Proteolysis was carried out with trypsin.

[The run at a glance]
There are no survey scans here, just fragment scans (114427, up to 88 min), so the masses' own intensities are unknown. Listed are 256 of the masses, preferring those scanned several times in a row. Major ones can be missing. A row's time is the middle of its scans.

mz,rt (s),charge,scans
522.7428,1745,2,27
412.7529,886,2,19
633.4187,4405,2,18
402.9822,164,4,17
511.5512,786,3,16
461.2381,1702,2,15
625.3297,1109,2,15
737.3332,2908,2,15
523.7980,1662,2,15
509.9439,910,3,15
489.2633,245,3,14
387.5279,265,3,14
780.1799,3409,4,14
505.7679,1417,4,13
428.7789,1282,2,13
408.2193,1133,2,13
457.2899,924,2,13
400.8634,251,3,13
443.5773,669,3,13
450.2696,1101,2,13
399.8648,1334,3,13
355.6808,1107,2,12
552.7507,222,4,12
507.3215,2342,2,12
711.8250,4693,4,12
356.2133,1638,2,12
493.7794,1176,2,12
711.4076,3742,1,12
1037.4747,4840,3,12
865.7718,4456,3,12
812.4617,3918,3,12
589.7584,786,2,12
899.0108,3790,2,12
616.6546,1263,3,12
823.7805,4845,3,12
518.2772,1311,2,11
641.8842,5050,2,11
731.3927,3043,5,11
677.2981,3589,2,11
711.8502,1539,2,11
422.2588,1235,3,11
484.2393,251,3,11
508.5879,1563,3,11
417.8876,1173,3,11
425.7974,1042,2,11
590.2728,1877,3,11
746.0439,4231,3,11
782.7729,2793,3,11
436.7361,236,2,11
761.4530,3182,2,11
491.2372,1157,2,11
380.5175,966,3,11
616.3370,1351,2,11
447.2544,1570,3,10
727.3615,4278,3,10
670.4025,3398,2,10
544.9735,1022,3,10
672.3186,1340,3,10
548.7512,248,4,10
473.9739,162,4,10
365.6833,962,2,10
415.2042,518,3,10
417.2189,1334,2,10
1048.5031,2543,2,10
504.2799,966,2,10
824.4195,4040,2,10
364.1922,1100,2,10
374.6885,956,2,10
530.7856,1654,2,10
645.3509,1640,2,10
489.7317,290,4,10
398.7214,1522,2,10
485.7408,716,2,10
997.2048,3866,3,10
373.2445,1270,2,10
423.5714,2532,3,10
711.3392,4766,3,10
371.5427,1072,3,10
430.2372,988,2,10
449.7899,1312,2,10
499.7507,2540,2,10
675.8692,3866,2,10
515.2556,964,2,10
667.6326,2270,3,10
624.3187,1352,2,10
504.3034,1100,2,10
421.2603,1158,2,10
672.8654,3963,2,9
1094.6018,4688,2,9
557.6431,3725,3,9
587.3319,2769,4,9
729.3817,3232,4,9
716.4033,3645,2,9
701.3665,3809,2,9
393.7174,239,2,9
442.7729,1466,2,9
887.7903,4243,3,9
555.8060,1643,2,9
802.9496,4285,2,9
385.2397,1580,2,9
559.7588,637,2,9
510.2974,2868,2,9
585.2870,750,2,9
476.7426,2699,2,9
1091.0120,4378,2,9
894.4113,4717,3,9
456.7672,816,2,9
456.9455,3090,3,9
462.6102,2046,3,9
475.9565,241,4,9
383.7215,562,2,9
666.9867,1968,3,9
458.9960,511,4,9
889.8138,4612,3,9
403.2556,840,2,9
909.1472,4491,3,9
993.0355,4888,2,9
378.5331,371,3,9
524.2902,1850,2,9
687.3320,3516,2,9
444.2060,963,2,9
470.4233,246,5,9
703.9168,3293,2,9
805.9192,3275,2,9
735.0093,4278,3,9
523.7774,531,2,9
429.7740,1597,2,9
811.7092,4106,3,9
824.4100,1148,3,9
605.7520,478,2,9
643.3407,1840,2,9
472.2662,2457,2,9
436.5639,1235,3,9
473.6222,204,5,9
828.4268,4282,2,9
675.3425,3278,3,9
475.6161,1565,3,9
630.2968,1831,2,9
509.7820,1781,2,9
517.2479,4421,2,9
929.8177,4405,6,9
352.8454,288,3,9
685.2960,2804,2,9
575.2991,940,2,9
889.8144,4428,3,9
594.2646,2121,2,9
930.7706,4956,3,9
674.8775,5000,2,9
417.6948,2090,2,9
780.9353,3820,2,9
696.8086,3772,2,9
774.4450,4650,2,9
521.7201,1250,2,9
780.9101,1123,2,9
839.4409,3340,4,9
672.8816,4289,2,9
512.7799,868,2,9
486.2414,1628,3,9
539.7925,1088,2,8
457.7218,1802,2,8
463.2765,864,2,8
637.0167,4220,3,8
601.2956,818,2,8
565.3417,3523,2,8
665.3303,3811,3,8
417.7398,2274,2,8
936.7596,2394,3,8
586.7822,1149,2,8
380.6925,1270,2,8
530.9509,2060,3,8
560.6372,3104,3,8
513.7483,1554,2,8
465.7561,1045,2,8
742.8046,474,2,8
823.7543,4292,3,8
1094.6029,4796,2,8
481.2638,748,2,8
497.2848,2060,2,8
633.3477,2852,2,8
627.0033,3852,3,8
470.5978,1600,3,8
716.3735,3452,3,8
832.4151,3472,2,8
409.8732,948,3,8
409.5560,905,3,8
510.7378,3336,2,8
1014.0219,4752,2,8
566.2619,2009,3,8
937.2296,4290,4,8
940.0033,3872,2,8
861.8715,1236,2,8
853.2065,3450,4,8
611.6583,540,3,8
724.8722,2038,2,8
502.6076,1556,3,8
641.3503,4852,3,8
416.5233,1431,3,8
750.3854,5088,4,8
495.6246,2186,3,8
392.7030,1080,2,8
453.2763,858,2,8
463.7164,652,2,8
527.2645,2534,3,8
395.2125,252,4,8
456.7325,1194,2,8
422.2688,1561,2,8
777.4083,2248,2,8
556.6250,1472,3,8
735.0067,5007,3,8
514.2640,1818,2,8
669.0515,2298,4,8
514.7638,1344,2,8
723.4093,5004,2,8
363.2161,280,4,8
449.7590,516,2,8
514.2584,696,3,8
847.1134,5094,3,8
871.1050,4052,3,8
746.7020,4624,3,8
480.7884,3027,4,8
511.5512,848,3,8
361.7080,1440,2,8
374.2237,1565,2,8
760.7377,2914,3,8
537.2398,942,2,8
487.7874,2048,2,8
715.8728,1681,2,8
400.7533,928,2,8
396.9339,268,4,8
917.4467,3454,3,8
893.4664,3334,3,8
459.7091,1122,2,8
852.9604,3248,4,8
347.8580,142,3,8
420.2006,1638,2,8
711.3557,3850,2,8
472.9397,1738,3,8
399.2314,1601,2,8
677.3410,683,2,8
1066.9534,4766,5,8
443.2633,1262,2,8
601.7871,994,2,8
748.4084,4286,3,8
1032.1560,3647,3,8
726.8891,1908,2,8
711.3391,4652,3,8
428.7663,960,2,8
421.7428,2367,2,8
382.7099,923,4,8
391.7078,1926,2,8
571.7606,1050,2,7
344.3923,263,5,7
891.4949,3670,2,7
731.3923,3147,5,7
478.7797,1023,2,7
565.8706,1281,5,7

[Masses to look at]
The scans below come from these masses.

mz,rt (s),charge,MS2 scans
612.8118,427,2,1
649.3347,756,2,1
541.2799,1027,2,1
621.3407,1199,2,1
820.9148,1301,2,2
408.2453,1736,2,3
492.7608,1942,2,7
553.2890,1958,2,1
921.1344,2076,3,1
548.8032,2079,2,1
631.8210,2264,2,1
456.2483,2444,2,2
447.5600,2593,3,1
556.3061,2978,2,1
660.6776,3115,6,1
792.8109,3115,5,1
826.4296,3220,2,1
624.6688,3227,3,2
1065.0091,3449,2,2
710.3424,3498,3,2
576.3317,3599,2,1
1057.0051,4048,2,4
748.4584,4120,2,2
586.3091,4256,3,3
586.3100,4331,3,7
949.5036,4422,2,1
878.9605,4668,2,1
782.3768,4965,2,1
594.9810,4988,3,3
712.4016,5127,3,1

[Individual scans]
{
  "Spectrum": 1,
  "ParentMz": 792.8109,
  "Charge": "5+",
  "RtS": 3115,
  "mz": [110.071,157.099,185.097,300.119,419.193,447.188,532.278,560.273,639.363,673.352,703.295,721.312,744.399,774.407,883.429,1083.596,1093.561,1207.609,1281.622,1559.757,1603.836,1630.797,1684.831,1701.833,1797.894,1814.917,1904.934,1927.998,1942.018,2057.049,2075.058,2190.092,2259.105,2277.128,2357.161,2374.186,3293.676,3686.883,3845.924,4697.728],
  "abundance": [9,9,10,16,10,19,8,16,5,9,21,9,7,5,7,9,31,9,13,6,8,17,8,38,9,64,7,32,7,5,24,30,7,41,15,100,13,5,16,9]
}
Possible identities:
#1 LSALSGHPVIWVATHDSIGLGEDGPTHQPIETLAHFR as its M+1 isotope [uncertain]
What each peak is:
1083.596 → y9
1603.836 → y14
1904.934 → y17
673.352 → y18^3+
2075.058 → y19
3293.676 → y30
3845.924 → y36
1942.018 → b19
1701.833 → y15-NH3
2057.049 → y19-H2O
110.071 → immonium H

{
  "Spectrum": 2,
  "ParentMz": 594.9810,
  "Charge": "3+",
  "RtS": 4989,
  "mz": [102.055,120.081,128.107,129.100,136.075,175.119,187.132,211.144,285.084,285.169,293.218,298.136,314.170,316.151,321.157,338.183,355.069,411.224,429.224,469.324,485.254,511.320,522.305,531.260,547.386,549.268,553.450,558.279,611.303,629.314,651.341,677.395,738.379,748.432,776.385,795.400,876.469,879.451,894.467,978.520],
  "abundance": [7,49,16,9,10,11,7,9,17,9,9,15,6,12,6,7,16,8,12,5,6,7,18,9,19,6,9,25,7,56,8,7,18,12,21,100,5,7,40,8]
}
Possible identities:
#1 [Delta:H(2)C(2)]-TSTIEAFLVGSEALYR [probable]
What each peak is:
175.119 → y1
338.183 → y2
522.305 → y4
651.341 → y5
738.379 → y6
795.400 → y7
894.467 → y8
316.151 → b3
558.279 → b5
629.314 → b6
776.385 → b7
321.157 → y2-NH3
876.469 → y8-H2O
298.136 → b3-H2O
411.224 → b4-H2O
611.303 → b6-H2O
314.170 → int(IEA)
102.055 → immonium E
120.081 → immonium F
136.075 → immonium Y

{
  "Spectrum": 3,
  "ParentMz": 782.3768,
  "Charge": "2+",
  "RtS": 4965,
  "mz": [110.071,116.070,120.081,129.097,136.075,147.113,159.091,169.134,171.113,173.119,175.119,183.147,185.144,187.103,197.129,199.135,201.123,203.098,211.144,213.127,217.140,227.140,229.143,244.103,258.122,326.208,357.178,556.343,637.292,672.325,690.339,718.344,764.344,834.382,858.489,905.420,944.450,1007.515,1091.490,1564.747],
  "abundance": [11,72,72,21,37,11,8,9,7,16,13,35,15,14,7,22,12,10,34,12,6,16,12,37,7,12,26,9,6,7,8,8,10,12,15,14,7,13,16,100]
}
Possible identities:
#1 NEIYQWAGEFPLP [secure]
What each peak is:
116.070 → y1
326.208 → y3
357.178 → b3
834.382 → b6
905.420 → b7
1091.490 → b9
211.144 → y2-H2O
120.081 → immonium F
136.075 → immonium Y
159.091 → immonium W

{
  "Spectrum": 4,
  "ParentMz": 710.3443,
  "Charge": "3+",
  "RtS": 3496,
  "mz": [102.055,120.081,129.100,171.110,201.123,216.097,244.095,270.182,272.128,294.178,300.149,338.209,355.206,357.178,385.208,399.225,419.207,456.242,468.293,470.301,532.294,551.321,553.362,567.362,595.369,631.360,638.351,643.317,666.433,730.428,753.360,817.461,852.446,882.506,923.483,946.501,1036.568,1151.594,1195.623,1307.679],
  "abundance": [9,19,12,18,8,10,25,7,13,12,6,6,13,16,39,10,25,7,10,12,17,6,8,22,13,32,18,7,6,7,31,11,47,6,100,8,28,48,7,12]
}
Possible identities:
#1 NEIASFFGTSEESVVLPM[Oxidation]R [probable]
What each peak is:
419.207 → y3
532.294 → y4
631.360 → y5
730.428 → y6
817.461 → y7
946.501 → y8
244.095 → b2
357.178 → b3
468.293 → y4-CH4SO
567.362 → y5-CH4SO
666.433 → y6-CH4SO
882.506 → y8-CH4SO
216.097 → a2
102.055 → immonium E
120.081 → immonium F
Likely co-fragmented peptide: LGVDIAVDSTGVFK/2 at m/z 710.89, with b3 270.182, b4 385.208, y5 551.321, y6 638.351, y8 852.446, y9 923.483, y10 1036.568, y11 1151.594, y13 1307.679

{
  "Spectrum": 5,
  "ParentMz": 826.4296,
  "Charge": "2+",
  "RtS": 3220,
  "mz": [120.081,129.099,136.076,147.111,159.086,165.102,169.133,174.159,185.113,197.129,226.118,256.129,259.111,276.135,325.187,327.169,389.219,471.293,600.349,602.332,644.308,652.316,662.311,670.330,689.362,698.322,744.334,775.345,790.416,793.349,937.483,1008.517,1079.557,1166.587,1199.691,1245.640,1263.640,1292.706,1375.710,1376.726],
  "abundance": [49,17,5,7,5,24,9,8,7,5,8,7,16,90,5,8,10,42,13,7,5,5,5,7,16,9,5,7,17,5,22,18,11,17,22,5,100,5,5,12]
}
Possible identities:
#1 FQLPSAAFTSMPQVK [secure]
What each peak is:
147.111 → y1
471.293 → y4
602.332 → y5
689.362 → y6
790.416 → y7
937.483 → y8
1008.517 → y9
1079.557 → y10
1166.587 → y11
1263.640 → y12
1376.726 → y13
276.135 → b2
389.219 → b3
1245.640 → y12-H2O
259.111 → b2-NH3
226.118 → int(PQ)
256.129 → int(PSA)
325.187 → int(PQV)
327.169 → int(PSAA)
120.081 → immonium F

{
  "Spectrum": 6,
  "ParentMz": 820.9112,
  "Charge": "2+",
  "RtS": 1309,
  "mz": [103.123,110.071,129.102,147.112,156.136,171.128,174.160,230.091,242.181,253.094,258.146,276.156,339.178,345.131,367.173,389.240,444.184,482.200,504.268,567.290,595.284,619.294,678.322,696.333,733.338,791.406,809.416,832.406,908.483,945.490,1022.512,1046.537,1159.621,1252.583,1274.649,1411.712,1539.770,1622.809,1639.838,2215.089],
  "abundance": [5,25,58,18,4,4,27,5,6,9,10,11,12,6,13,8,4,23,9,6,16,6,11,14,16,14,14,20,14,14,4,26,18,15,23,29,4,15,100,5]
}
Possible identities:
#1 TGAHDLTIVNDDLEK [secure]
What each peak is:
147.112 → y1
276.156 → y2
389.240 → y3
504.268 → y4
619.294 → y5
733.338 → y6
832.406 → y7
945.490 → y8
1046.537 → y9
1159.621 → y10
1274.649 → y11
1411.712 → y12
1539.770 → y14
367.173 → b4
482.200 → b5
595.284 → b6
696.333 → b7
809.416 → b8
908.483 → b9
1252.583 → b12
129.102 → y1-H2O
258.146 → y2-H2O
678.322 → b7-H2O
791.406 → b8-H2O
339.178 → a4
567.290 → a6
253.094 → int(HD)
110.071 → immonium H

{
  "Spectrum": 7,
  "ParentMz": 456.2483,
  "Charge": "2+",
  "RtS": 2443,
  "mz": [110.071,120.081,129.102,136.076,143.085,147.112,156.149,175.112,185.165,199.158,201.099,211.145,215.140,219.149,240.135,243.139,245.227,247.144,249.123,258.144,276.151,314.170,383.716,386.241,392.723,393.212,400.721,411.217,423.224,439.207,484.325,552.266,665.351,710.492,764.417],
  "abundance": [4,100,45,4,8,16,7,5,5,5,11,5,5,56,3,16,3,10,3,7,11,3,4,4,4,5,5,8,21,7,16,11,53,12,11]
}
Possible identities:
#1 FVLEFEK [secure]
What each peak is:
147.112 → y1
276.151 → y2
423.224 → y3
552.266 → y4
665.351 → y5
764.417 → y6
247.144 → b2
129.102 → y1-H2O
258.144 → y2-H2O
219.149 → a2
120.081 → immonium F

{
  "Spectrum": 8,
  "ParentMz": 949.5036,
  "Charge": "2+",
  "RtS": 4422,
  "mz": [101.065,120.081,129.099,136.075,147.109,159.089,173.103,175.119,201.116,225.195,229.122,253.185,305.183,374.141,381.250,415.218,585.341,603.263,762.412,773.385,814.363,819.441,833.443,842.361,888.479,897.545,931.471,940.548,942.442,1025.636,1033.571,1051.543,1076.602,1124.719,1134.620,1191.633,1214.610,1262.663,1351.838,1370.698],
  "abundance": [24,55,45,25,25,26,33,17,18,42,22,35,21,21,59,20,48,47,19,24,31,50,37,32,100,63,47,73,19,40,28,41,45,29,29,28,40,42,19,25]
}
Possible identities:
#1 [Delta:H(2)C(2)]-LLQFGVYYPGSSVSLNK [uncertain]
What each peak is:
888.479 → y9
1051.543 → y10
1214.610 → y11
1370.698 → y13
381.250 → b3
585.341 → b5
225.195 → a2
120.081 → immonium F
136.075 → immonium Y

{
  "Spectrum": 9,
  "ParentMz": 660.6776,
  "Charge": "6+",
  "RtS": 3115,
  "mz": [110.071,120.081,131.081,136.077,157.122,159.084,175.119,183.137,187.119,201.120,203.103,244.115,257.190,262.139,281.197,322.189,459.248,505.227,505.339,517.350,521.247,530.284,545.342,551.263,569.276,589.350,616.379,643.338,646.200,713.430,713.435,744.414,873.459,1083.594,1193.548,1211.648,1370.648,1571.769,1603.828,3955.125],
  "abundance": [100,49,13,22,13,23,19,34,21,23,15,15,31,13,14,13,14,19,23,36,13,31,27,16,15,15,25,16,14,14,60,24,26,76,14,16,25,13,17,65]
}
Possible identities:
#1 LSALSGHPVIWVATHDSIGLGEDGPTHQPIETLAHFR [probable]
What each peak is:
175.119 → y1
322.189 → y2
459.248 → y3
530.284 → y4
744.414 → y6
873.459 → y7
1083.594 → y9
1211.648 → y10
1603.828 → y14
201.120 → b2
110.071 → immonium H
120.081 → immonium F

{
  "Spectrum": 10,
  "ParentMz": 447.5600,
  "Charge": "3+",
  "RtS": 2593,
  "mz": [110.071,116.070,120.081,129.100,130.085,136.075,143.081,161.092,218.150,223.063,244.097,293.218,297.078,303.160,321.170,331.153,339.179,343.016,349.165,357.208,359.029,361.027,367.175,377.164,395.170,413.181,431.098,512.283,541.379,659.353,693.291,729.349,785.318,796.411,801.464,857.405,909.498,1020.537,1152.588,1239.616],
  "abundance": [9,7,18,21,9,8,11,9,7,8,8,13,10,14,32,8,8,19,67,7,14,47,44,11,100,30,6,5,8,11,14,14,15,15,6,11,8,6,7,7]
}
Possible identities:
#1 TSDQIHFFFAK [secure]
What each peak is:
218.150 → y2
512.283 → y4
659.353 → y5
796.411 → y6
909.498 → y7
1152.588 → y9
1239.616 → y10
130.085 → y1-NH3
1020.537 → y8-NH3
161.092 → a2
110.071 → immonium H
120.081 → immonium F

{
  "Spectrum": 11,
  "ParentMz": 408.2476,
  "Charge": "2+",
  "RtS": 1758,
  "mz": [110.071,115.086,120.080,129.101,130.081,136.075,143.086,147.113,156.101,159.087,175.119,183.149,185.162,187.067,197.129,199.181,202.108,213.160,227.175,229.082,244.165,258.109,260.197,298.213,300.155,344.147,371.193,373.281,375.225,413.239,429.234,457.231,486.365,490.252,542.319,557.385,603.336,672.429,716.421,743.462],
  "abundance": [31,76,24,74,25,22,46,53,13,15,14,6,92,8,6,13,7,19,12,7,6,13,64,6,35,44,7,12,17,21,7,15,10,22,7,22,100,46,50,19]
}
Possible identities:
#1 VLLDDLK [secure]
What each peak is:
147.113 → y1
260.197 → y2
375.225 → y3
490.252 → y4
603.336 → y5
716.421 → y6
213.160 → b2
129.101 → y1-H2O
344.147 → int(LDD)
457.231 → int(LLDD)

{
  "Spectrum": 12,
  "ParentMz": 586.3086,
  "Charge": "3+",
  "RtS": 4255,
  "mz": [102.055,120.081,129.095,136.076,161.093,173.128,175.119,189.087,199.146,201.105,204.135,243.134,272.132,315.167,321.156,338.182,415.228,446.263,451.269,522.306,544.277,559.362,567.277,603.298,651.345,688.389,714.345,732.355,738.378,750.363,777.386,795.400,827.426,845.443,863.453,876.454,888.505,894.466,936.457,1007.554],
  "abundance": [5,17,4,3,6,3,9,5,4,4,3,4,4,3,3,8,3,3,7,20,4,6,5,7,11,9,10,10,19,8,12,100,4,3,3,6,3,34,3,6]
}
Against scan 2, this peptide measures about 26.02 Da lighter. Shared peaks include scan 2's y1, y2, y4, y5, y6, y7 and y8. Moved by the same mass: scan 2's b6 to 603.298, b7 to 750.363.
Possible identities:
#1 TSTIEAFLVGSEALYR [secure]
What each peak is:
175.119 → y1
338.182 → y2
451.269 → y3
522.306 → y4
651.345 → y5
738.378 → y6
795.400 → y7
894.466 → y8
1007.554 → y9
189.087 → b2
603.298 → b6
750.363 → b7
863.453 → b8
321.156 → y2-NH3
777.386 → y7-H2O
876.454 → y8-H2O
732.355 → b7-H2O
845.443 → b8-H2O
161.093 → a2
243.134 → int(IE)
102.055 → immonium E
120.081 → immonium F
136.076 → immonium Y

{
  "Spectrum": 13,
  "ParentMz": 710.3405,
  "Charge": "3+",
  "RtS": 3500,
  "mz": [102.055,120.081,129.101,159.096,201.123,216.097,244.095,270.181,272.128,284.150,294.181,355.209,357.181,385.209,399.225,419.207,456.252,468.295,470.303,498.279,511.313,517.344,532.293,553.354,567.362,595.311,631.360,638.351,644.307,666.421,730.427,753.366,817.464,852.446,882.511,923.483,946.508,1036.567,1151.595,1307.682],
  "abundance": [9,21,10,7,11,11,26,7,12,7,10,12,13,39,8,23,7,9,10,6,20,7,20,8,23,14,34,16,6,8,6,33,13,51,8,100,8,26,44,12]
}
The same precursor as scan 4 and at about the same time. Recurring here: that scan's b2, b3, y3, y4, y5, y6, y7 and y8.
Possible identities:
#1 NEIASFFGTSEESVVLPM[Oxidation]R [probable]
What each peak is:
419.207 → y3
532.293 → y4
631.360 → y5
730.427 → y6
817.464 → y7
946.508 → y8
244.095 → b2
357.181 → b3
355.209 → y3-CH4SO
468.295 → y4-CH4SO
567.362 → y5-CH4SO
882.511 → y8-CH4SO
644.307 → b6-H2O
216.097 → a2
102.055 → immonium E
120.081 → immonium F
Likely co-fragmented peptide: LGVDIAVDSTGVFK/2 at m/z 710.89, with b3 270.181, y2 294.181, b4 385.209, y6 638.351, y8 852.446, y9 923.483, y10 1036.567, y11 1151.595, y13 1307.682

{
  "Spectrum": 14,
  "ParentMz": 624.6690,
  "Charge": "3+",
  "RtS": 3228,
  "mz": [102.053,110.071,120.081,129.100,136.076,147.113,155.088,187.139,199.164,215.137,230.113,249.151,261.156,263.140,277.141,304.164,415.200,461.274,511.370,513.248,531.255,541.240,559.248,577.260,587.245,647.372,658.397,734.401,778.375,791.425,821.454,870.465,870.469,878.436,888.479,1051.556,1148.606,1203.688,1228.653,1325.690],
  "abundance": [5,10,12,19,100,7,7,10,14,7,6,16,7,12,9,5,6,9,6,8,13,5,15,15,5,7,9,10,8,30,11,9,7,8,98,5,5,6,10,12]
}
Possible identities:
#1 LLQFGVYYPGSSVSLNK [secure]
What each peak is:
147.113 → y1
261.156 → y2
461.274 → y4
647.372 → y6
734.401 → y7
791.425 → y8
888.479 → y9
1051.556 → y10
658.397 → b6
821.454 → b7
870.469 → y9-H2O
263.140 → int(VY)
304.164 → int(FGV)
120.081 → immonium F
136.076 → immonium Y

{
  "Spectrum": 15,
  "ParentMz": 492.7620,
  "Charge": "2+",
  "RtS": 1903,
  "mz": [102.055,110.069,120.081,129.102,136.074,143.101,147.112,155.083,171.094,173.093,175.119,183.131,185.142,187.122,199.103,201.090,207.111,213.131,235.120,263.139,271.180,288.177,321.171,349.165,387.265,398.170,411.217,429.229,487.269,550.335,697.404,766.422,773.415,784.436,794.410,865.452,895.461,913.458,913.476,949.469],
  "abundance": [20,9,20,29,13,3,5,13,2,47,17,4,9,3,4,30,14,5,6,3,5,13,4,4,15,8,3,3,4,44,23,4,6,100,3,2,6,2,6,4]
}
Possible identities:
#1 AESFYVLR [secure]
What each peak is:
175.119 → y1
550.335 → y4
697.404 → y5
784.436 → y6
913.476 → y7
201.090 → b2
271.180 → y2-NH3
766.422 → y6-H2O
895.461 → y7-H2O
173.093 → a2
263.139 → int(YV)
398.170 → int(SFY)
102.055 → immonium E
120.081 → immonium F
136.074 → immonium Y

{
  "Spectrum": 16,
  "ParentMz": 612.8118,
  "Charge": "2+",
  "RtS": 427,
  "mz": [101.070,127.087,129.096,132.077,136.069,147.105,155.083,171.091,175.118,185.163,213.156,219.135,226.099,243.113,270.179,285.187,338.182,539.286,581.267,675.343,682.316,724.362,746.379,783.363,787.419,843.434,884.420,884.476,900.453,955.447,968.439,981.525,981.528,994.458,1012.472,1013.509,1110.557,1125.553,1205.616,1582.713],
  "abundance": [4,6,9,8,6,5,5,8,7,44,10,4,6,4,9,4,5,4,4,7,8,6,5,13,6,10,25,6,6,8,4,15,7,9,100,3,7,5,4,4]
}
Possible identities:
#1 VIGATTTNEYR [secure]
What each peak is:
175.118 → y1
338.182 → y2
581.267 → y4
682.316 → y5
783.363 → y6
955.447 → y8
1012.472 → y9
1125.553 → y10
270.179 → b3
994.458 → y9-H2O
185.163 → a2

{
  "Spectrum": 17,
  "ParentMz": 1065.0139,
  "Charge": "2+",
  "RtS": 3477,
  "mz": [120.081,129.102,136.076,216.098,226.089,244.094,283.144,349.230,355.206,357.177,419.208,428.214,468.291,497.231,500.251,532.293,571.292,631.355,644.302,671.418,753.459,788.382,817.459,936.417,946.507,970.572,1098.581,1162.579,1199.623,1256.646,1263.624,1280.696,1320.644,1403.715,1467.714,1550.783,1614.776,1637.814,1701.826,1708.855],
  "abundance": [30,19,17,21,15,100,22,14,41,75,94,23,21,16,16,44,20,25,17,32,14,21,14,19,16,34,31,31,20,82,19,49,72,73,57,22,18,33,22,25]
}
The same neutral mass as scan 4, at another charge and at about the same time. Recurring here: scan 4's b2, b3, y3, y4, y5, y7 and y8.
Possible identities:
#1 NEIASFFGTSEESVVLPM[Oxidation]R [secure]
What each peak is:
419.208 → y3
532.293 → y4
631.355 → y5
817.459 → y7
946.507 → y8
1162.579 → y10
1263.624 → y11
1320.644 → y12
1467.714 → y13
1614.776 → y14
1701.826 → y15
244.094 → b2
357.177 → b3
428.214 → b4
355.206 → y3-CH4SO
468.291 → y4-CH4SO
753.459 → y7-CH4SO
1098.581 → y10-CH4SO
1199.623 → y11-CH4SO
1256.646 → y12-CH4SO
1403.715 → y13-CH4SO
1550.783 → y14-CH4SO
1637.814 → y15-CH4SO
1708.855 → y16-CH4SO
497.231 → b5-H2O
644.302 → b6-H2O
216.098 → a2
120.081 → immonium F

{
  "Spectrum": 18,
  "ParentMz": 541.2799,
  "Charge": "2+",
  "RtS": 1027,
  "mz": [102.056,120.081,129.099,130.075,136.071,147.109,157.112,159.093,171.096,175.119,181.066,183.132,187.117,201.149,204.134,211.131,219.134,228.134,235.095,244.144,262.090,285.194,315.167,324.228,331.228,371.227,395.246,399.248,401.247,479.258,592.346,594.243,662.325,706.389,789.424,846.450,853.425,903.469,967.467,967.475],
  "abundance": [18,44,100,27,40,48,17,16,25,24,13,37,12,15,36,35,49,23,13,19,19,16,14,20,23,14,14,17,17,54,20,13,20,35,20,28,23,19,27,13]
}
Possible identities:
#1 INM[Oxidation]NIFQGK as its M+1 isotope [secure]
What each peak is:
204.134 → y2
479.258 → y4
592.346 → y5
706.389 → y6
853.425 → y7
967.467 → y8
228.134 → b2
315.167 → y3-NH3
789.424 → y7-CH4SO
903.469 → y8-CH4SO
120.081 → immonium F

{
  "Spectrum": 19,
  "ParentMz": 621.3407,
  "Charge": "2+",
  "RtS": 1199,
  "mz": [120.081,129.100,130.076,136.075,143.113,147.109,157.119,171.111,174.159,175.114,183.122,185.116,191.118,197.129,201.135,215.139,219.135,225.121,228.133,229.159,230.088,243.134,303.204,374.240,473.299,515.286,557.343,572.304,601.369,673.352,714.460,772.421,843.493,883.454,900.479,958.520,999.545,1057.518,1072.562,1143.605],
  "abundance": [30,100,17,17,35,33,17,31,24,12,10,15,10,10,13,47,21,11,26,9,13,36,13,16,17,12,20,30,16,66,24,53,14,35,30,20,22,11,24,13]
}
Possible identities:
#1 ELVQVTGPDGVK [secure]
What each peak is:
303.204 → y3
515.286 → y5
572.304 → y6
673.352 → y7
772.421 → y8
900.479 → y9
999.545 → y10
243.134 → b2
883.454 → y9-NH3
225.121 → b2-H2O
215.139 → a2

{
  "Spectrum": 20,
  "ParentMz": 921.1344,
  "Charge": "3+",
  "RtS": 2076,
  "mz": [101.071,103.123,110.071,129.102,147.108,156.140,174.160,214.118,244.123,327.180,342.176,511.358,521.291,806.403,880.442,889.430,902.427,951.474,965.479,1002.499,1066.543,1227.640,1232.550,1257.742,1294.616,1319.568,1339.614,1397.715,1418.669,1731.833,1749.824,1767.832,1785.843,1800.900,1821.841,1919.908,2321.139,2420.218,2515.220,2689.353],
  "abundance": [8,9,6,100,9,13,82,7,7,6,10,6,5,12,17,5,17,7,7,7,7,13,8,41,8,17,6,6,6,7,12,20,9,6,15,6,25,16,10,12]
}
Possible identities:
#1 VNQVGNIVHPSVVVSN[Deamidated]DEENNELVR [favoured]
What each peak is:
1002.499 → y8
1232.550 → y10
1319.568 → y11
2321.139 → y21
2420.218 → y22
214.118 → b2
342.176 → b3
880.442 → b17^2+
1919.908 → y17-H2O
1066.543 → y19-H2O^2+
1227.640 → b12-NH3
101.071 → immonium Q
110.071 → immonium H

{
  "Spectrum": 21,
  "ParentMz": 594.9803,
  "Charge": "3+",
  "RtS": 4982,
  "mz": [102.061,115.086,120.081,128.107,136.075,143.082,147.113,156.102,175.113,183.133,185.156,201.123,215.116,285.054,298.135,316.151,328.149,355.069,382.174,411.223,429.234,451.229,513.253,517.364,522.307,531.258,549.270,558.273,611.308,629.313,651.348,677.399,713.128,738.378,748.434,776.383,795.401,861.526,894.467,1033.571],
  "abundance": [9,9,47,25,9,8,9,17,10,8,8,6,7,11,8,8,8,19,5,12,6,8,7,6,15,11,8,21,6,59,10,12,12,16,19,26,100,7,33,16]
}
Same precursor as scan 2 and at about the same time. The peaks in common include that scan's b5, b6, b7, y4, y5, y6, y7 and y8.
Possible identities:
#1 [Delta:H(2)C(2)]-TSTIEAFLVGSEALYR [probable]
What each peak is:
522.307 → y4
651.348 → y5
738.378 → y6
795.401 → y7
894.467 → y8
316.151 → b3
429.234 → b4
558.273 → b5
629.313 → b6
776.383 → b7
411.223 → b4-H2O
611.308 → b6-H2O
120.081 → immonium F
136.075 → immonium Y

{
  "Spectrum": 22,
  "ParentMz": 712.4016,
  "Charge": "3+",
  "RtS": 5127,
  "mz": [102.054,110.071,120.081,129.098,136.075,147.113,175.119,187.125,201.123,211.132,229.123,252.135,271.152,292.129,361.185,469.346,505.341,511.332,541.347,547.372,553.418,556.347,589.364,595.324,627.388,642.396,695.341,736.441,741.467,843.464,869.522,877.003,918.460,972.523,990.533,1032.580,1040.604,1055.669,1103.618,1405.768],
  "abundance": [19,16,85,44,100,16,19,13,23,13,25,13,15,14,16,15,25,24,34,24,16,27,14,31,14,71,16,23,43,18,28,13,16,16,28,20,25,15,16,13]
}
Possible identities:
#1 FPAVLVFSEIYQVTGPVLR [probable]
What each peak is:
175.119 → y1
541.347 → y5
642.396 → y6
741.467 → y7
869.522 → y8
1032.580 → y9
627.388 → b6
990.533 → b9
1103.618 → b10
972.523 → b9-H2O
201.123 → int(VT)
292.129 → int(YQ)
120.081 → immonium F
136.075 → immonium Y

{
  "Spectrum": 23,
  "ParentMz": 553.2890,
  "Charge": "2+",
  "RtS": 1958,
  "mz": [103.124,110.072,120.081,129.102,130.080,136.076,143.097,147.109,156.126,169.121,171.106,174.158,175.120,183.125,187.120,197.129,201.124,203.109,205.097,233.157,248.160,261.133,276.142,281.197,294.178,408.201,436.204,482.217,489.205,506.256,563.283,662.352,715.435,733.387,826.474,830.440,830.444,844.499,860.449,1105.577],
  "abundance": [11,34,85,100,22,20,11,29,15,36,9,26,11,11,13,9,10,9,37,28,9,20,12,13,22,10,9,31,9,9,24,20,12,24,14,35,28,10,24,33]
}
Possible identities:
#1 FGAPAVGPFDK [secure]
What each peak is:
506.256 → y4
563.283 → y5
662.352 → y6
733.387 → y7
830.440 → y8
205.097 → b2
129.102 → y1-H2O
120.081 → immonium F

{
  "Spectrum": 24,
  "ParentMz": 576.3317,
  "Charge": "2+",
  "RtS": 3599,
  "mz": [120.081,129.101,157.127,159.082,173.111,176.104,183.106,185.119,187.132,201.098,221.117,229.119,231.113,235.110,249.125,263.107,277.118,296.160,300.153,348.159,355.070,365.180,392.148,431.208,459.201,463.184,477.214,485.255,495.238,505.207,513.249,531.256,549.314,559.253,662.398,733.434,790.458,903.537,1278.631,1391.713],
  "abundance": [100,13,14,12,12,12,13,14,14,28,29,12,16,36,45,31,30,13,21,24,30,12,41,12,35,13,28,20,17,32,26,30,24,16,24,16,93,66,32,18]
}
Possible identities:
#1 FTIGAIFLNR [secure]
What each peak is:
549.314 → y4
662.398 → y5
733.434 → y6
790.458 → y7
903.537 → y8
249.125 → b2
231.113 → b2-H2O
120.081 → immonium F

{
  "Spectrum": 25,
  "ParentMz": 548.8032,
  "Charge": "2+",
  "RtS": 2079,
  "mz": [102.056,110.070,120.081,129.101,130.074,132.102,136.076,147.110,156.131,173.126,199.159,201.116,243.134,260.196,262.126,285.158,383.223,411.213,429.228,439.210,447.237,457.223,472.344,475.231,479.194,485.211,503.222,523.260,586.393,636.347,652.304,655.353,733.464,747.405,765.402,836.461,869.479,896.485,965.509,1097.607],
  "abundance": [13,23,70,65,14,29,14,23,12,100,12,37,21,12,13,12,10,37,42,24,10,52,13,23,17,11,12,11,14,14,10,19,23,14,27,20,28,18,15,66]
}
Possible identities:
#1 SIIGAHSVAEL [secure]
What each peak is:
132.102 → y1
655.353 → y6
896.485 → y9
383.223 → b8^2+
836.461 → b9
965.509 → b10
243.134 → y2-H2O
765.402 → y8-H2O
747.405 → b8-H2O
173.126 → a2
102.056 → immonium E
110.070 → immonium H

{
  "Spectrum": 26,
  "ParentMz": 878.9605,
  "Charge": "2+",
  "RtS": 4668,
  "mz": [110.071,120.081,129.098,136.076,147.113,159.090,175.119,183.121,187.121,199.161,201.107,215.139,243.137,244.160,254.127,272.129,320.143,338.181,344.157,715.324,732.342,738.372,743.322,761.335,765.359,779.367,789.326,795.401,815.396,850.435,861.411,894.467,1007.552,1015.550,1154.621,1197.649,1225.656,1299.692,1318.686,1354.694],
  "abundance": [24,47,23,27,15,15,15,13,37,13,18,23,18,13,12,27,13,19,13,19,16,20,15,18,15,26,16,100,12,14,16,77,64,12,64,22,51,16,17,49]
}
The same neutral mass as scan 12, at another charge, but 7 min later. Recurring here: scan 12's y1, y2, y6, y7, y8 and y9.
Possible identities:
#1 TSTIEAFLVGSEALYR [secure]
What each peak is:
175.119 → y1
338.181 → y2
738.372 → y6
795.401 → y7
894.467 → y8
1007.552 → y9
1154.621 → y10
1225.656 → y11
1354.694 → y12
215.139 → int(TI)
120.081 → immonium F
136.076 → immonium Y

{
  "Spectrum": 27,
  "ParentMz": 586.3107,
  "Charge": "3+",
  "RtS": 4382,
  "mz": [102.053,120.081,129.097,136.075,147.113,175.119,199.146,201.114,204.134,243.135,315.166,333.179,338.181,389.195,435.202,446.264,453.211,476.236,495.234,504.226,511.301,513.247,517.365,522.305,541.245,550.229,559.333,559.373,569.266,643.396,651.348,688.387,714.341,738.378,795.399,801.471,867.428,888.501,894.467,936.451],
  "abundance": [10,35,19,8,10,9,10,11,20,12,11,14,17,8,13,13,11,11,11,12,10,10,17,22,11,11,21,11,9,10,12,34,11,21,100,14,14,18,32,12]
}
Same neutral mass as scan 26, in a different charge state, but 5 min earlier. The peaks in common include scan 26's y1, y2, y6, y7 and y8.
Possible identities:
#1 TSTIEAFLVGSEALYR [probable]
What each peak is:
175.119 → y1
338.181 → y2
522.305 → y4
651.348 → y5
738.378 → y6
795.399 → y7
894.467 → y8
389.195 → y7-H2O^2+
120.081 → immonium F
136.075 → immonium Y

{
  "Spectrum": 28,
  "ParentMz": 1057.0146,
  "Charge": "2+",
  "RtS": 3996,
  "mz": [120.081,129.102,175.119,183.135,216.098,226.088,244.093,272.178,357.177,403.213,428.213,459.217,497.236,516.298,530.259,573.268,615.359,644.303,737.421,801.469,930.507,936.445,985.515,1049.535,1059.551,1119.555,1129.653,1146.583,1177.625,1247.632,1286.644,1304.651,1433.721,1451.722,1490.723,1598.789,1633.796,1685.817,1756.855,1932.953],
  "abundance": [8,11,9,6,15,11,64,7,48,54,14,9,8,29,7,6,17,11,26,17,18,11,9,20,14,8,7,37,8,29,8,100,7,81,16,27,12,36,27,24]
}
Against scan 13, the neutral mass is about 15.99 Da lighter. Shared peaks include that scan's b2 and b3. Moved by the same mass: scan 13's y3 to 403.213, y4 to 516.298, y7 to 801.469, y8 to 930.507.
Possible identities:
#1 NEIASFFGTSEESVVLPMR [secure]
What each peak is:
175.119 → y1
403.213 → y3
516.298 → y4
615.359 → y5
801.469 → y7
930.507 → y8
1059.551 → y9
1146.583 → y10
1247.632 → y11
1304.651 → y12
1451.722 → y13
1598.789 → y14
1685.817 → y15
1756.855 → y16
244.093 → b2
357.177 → b3
428.213 → b4
1286.644 → y12-H2O
1433.721 → y13-H2O
497.236 → b5-H2O
644.303 → b6-H2O
216.098 → a2
120.081 → immonium F

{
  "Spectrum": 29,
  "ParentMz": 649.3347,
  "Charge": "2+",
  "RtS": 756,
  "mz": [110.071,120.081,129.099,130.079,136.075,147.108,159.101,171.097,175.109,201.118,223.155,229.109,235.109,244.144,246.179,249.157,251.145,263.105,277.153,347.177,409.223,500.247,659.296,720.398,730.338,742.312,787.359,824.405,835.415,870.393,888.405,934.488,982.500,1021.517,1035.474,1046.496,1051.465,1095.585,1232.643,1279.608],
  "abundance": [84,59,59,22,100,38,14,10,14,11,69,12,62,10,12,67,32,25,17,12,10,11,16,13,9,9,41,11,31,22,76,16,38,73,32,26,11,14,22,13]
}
Possible identities:
#1 YLSVDNSTTAVK [probable]
What each peak is:
246.179 → y2
720.398 → y7
835.415 → y8
934.488 → y9
1021.517 → y10
277.153 → b2
1035.474 → b10-NH3
249.157 → a2
136.075 → immonium Y

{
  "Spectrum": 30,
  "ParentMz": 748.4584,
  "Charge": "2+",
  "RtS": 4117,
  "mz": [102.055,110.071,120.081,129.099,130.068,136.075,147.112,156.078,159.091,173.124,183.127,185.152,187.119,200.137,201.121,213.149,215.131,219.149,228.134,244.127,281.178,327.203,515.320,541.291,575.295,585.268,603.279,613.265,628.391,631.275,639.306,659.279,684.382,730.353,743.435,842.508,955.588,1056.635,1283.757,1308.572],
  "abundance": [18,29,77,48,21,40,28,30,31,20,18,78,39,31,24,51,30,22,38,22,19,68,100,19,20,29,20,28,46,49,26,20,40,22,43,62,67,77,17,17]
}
Possible identities:
#1 VLNLTLVDLPGITK [favoured]
#2 VLNLTLVDLPGLTK [outside chance]
I/L variants: identical fragment masses.
What each peak is (first sequence):
147.112 → y1
515.320 → y5
628.391 → y6
743.435 → y7
842.508 → y8
955.588 → y9
1056.635 → y10
1283.757 → y12
327.203 → b3

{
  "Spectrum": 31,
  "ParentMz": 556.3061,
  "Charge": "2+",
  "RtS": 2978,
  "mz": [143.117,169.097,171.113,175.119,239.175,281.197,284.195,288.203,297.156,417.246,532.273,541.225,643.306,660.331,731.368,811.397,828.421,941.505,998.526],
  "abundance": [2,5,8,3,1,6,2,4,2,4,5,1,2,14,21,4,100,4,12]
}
Possible identities:
#1 IGLPAQDELR [secure]
What each peak is:
175.119 → y1
288.203 → y2
417.246 → y3
532.273 → y4
660.331 → y5
731.368 → y6
828.421 → y7
941.505 → y8
998.526 → y9
171.113 → b2
284.195 → b3
643.306 → y5-NH3
811.397 → y7-NH3
143.117 → a2
169.097 → int(PA)
297.156 → int(PAQ)
541.225 → int(PAQDE)

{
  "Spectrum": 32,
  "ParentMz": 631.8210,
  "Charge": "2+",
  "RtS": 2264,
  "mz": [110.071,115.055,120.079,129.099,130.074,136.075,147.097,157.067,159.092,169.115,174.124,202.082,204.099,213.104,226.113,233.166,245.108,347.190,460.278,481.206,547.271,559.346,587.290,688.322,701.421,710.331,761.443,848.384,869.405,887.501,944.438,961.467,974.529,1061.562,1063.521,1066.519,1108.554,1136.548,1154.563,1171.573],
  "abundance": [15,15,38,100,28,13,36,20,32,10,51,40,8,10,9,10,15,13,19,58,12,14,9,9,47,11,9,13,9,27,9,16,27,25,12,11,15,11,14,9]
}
Possible identities:
#1 NSSSWAAVLAEK [secure]
What each peak is:
347.190 → y3
460.278 → y4
559.346 → y5
701.421 → y7
887.501 → y8
974.529 → y9
1061.562 → y10
202.082 → b2
159.092 → immonium W

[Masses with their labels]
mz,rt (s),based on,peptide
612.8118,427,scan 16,VIGATTTNEYR
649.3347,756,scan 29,YLSVDNSTTAVK
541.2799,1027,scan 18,INM[Oxidation]NIFQGK as its M+1 isotope
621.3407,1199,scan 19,ELVQVTGPDGVK
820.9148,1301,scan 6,TGAHDLTIVNDDLEK
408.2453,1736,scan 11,VLLDDLK
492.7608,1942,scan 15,AESFYVLR
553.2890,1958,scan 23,FGAPAVGPFDK
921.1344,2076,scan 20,VNQVGNIVHPSVVVSN[Deamidated]DEENNELVR (uncertain)
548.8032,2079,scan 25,SIIGAHSVAEL
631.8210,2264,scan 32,NSSSWAAVLAEK
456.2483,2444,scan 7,FVLEFEK
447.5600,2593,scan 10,TSDQIHFFFAK
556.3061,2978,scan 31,IGLPAQDELR
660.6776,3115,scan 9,LSALSGHPVIWVATHDSIGLGEDGPTHQPIETLAHFR
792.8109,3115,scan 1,LSALSGHPVIWVATHDSIGLGEDGPTHQPIETLAHFR as its M+1 isotope (uncertain)
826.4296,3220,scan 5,FQLPSAAFTSMPQVK
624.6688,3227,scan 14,LLQFGVYYPGSSVSLNK
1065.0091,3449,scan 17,NEIASFFGTSEESVVLPM[Oxidation]R
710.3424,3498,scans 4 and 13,NEIASFFGTSEESVVLPM[Oxidation]R
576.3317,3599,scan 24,FTIGAIFLNR
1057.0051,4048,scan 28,NEIASFFGTSEESVVLPMR
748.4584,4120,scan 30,VLNLTLVDLPGITK (I or L uncertain)
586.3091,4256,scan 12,TSTIEAFLVGSEALYR
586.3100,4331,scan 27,TSTIEAFLVGSEALYR
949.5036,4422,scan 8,[Delta:H(2)C(2)]-LLQFGVYYPGSSVSLNK (only a guess)
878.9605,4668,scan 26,TSTIEAFLVGSEALYR
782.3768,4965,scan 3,NEIYQWAGEFPLP
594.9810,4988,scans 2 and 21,[Delta:H(2)C(2)]-TSTIEAFLVGSEALYR
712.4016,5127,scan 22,FPAVLVFSEIYQVTGPVLR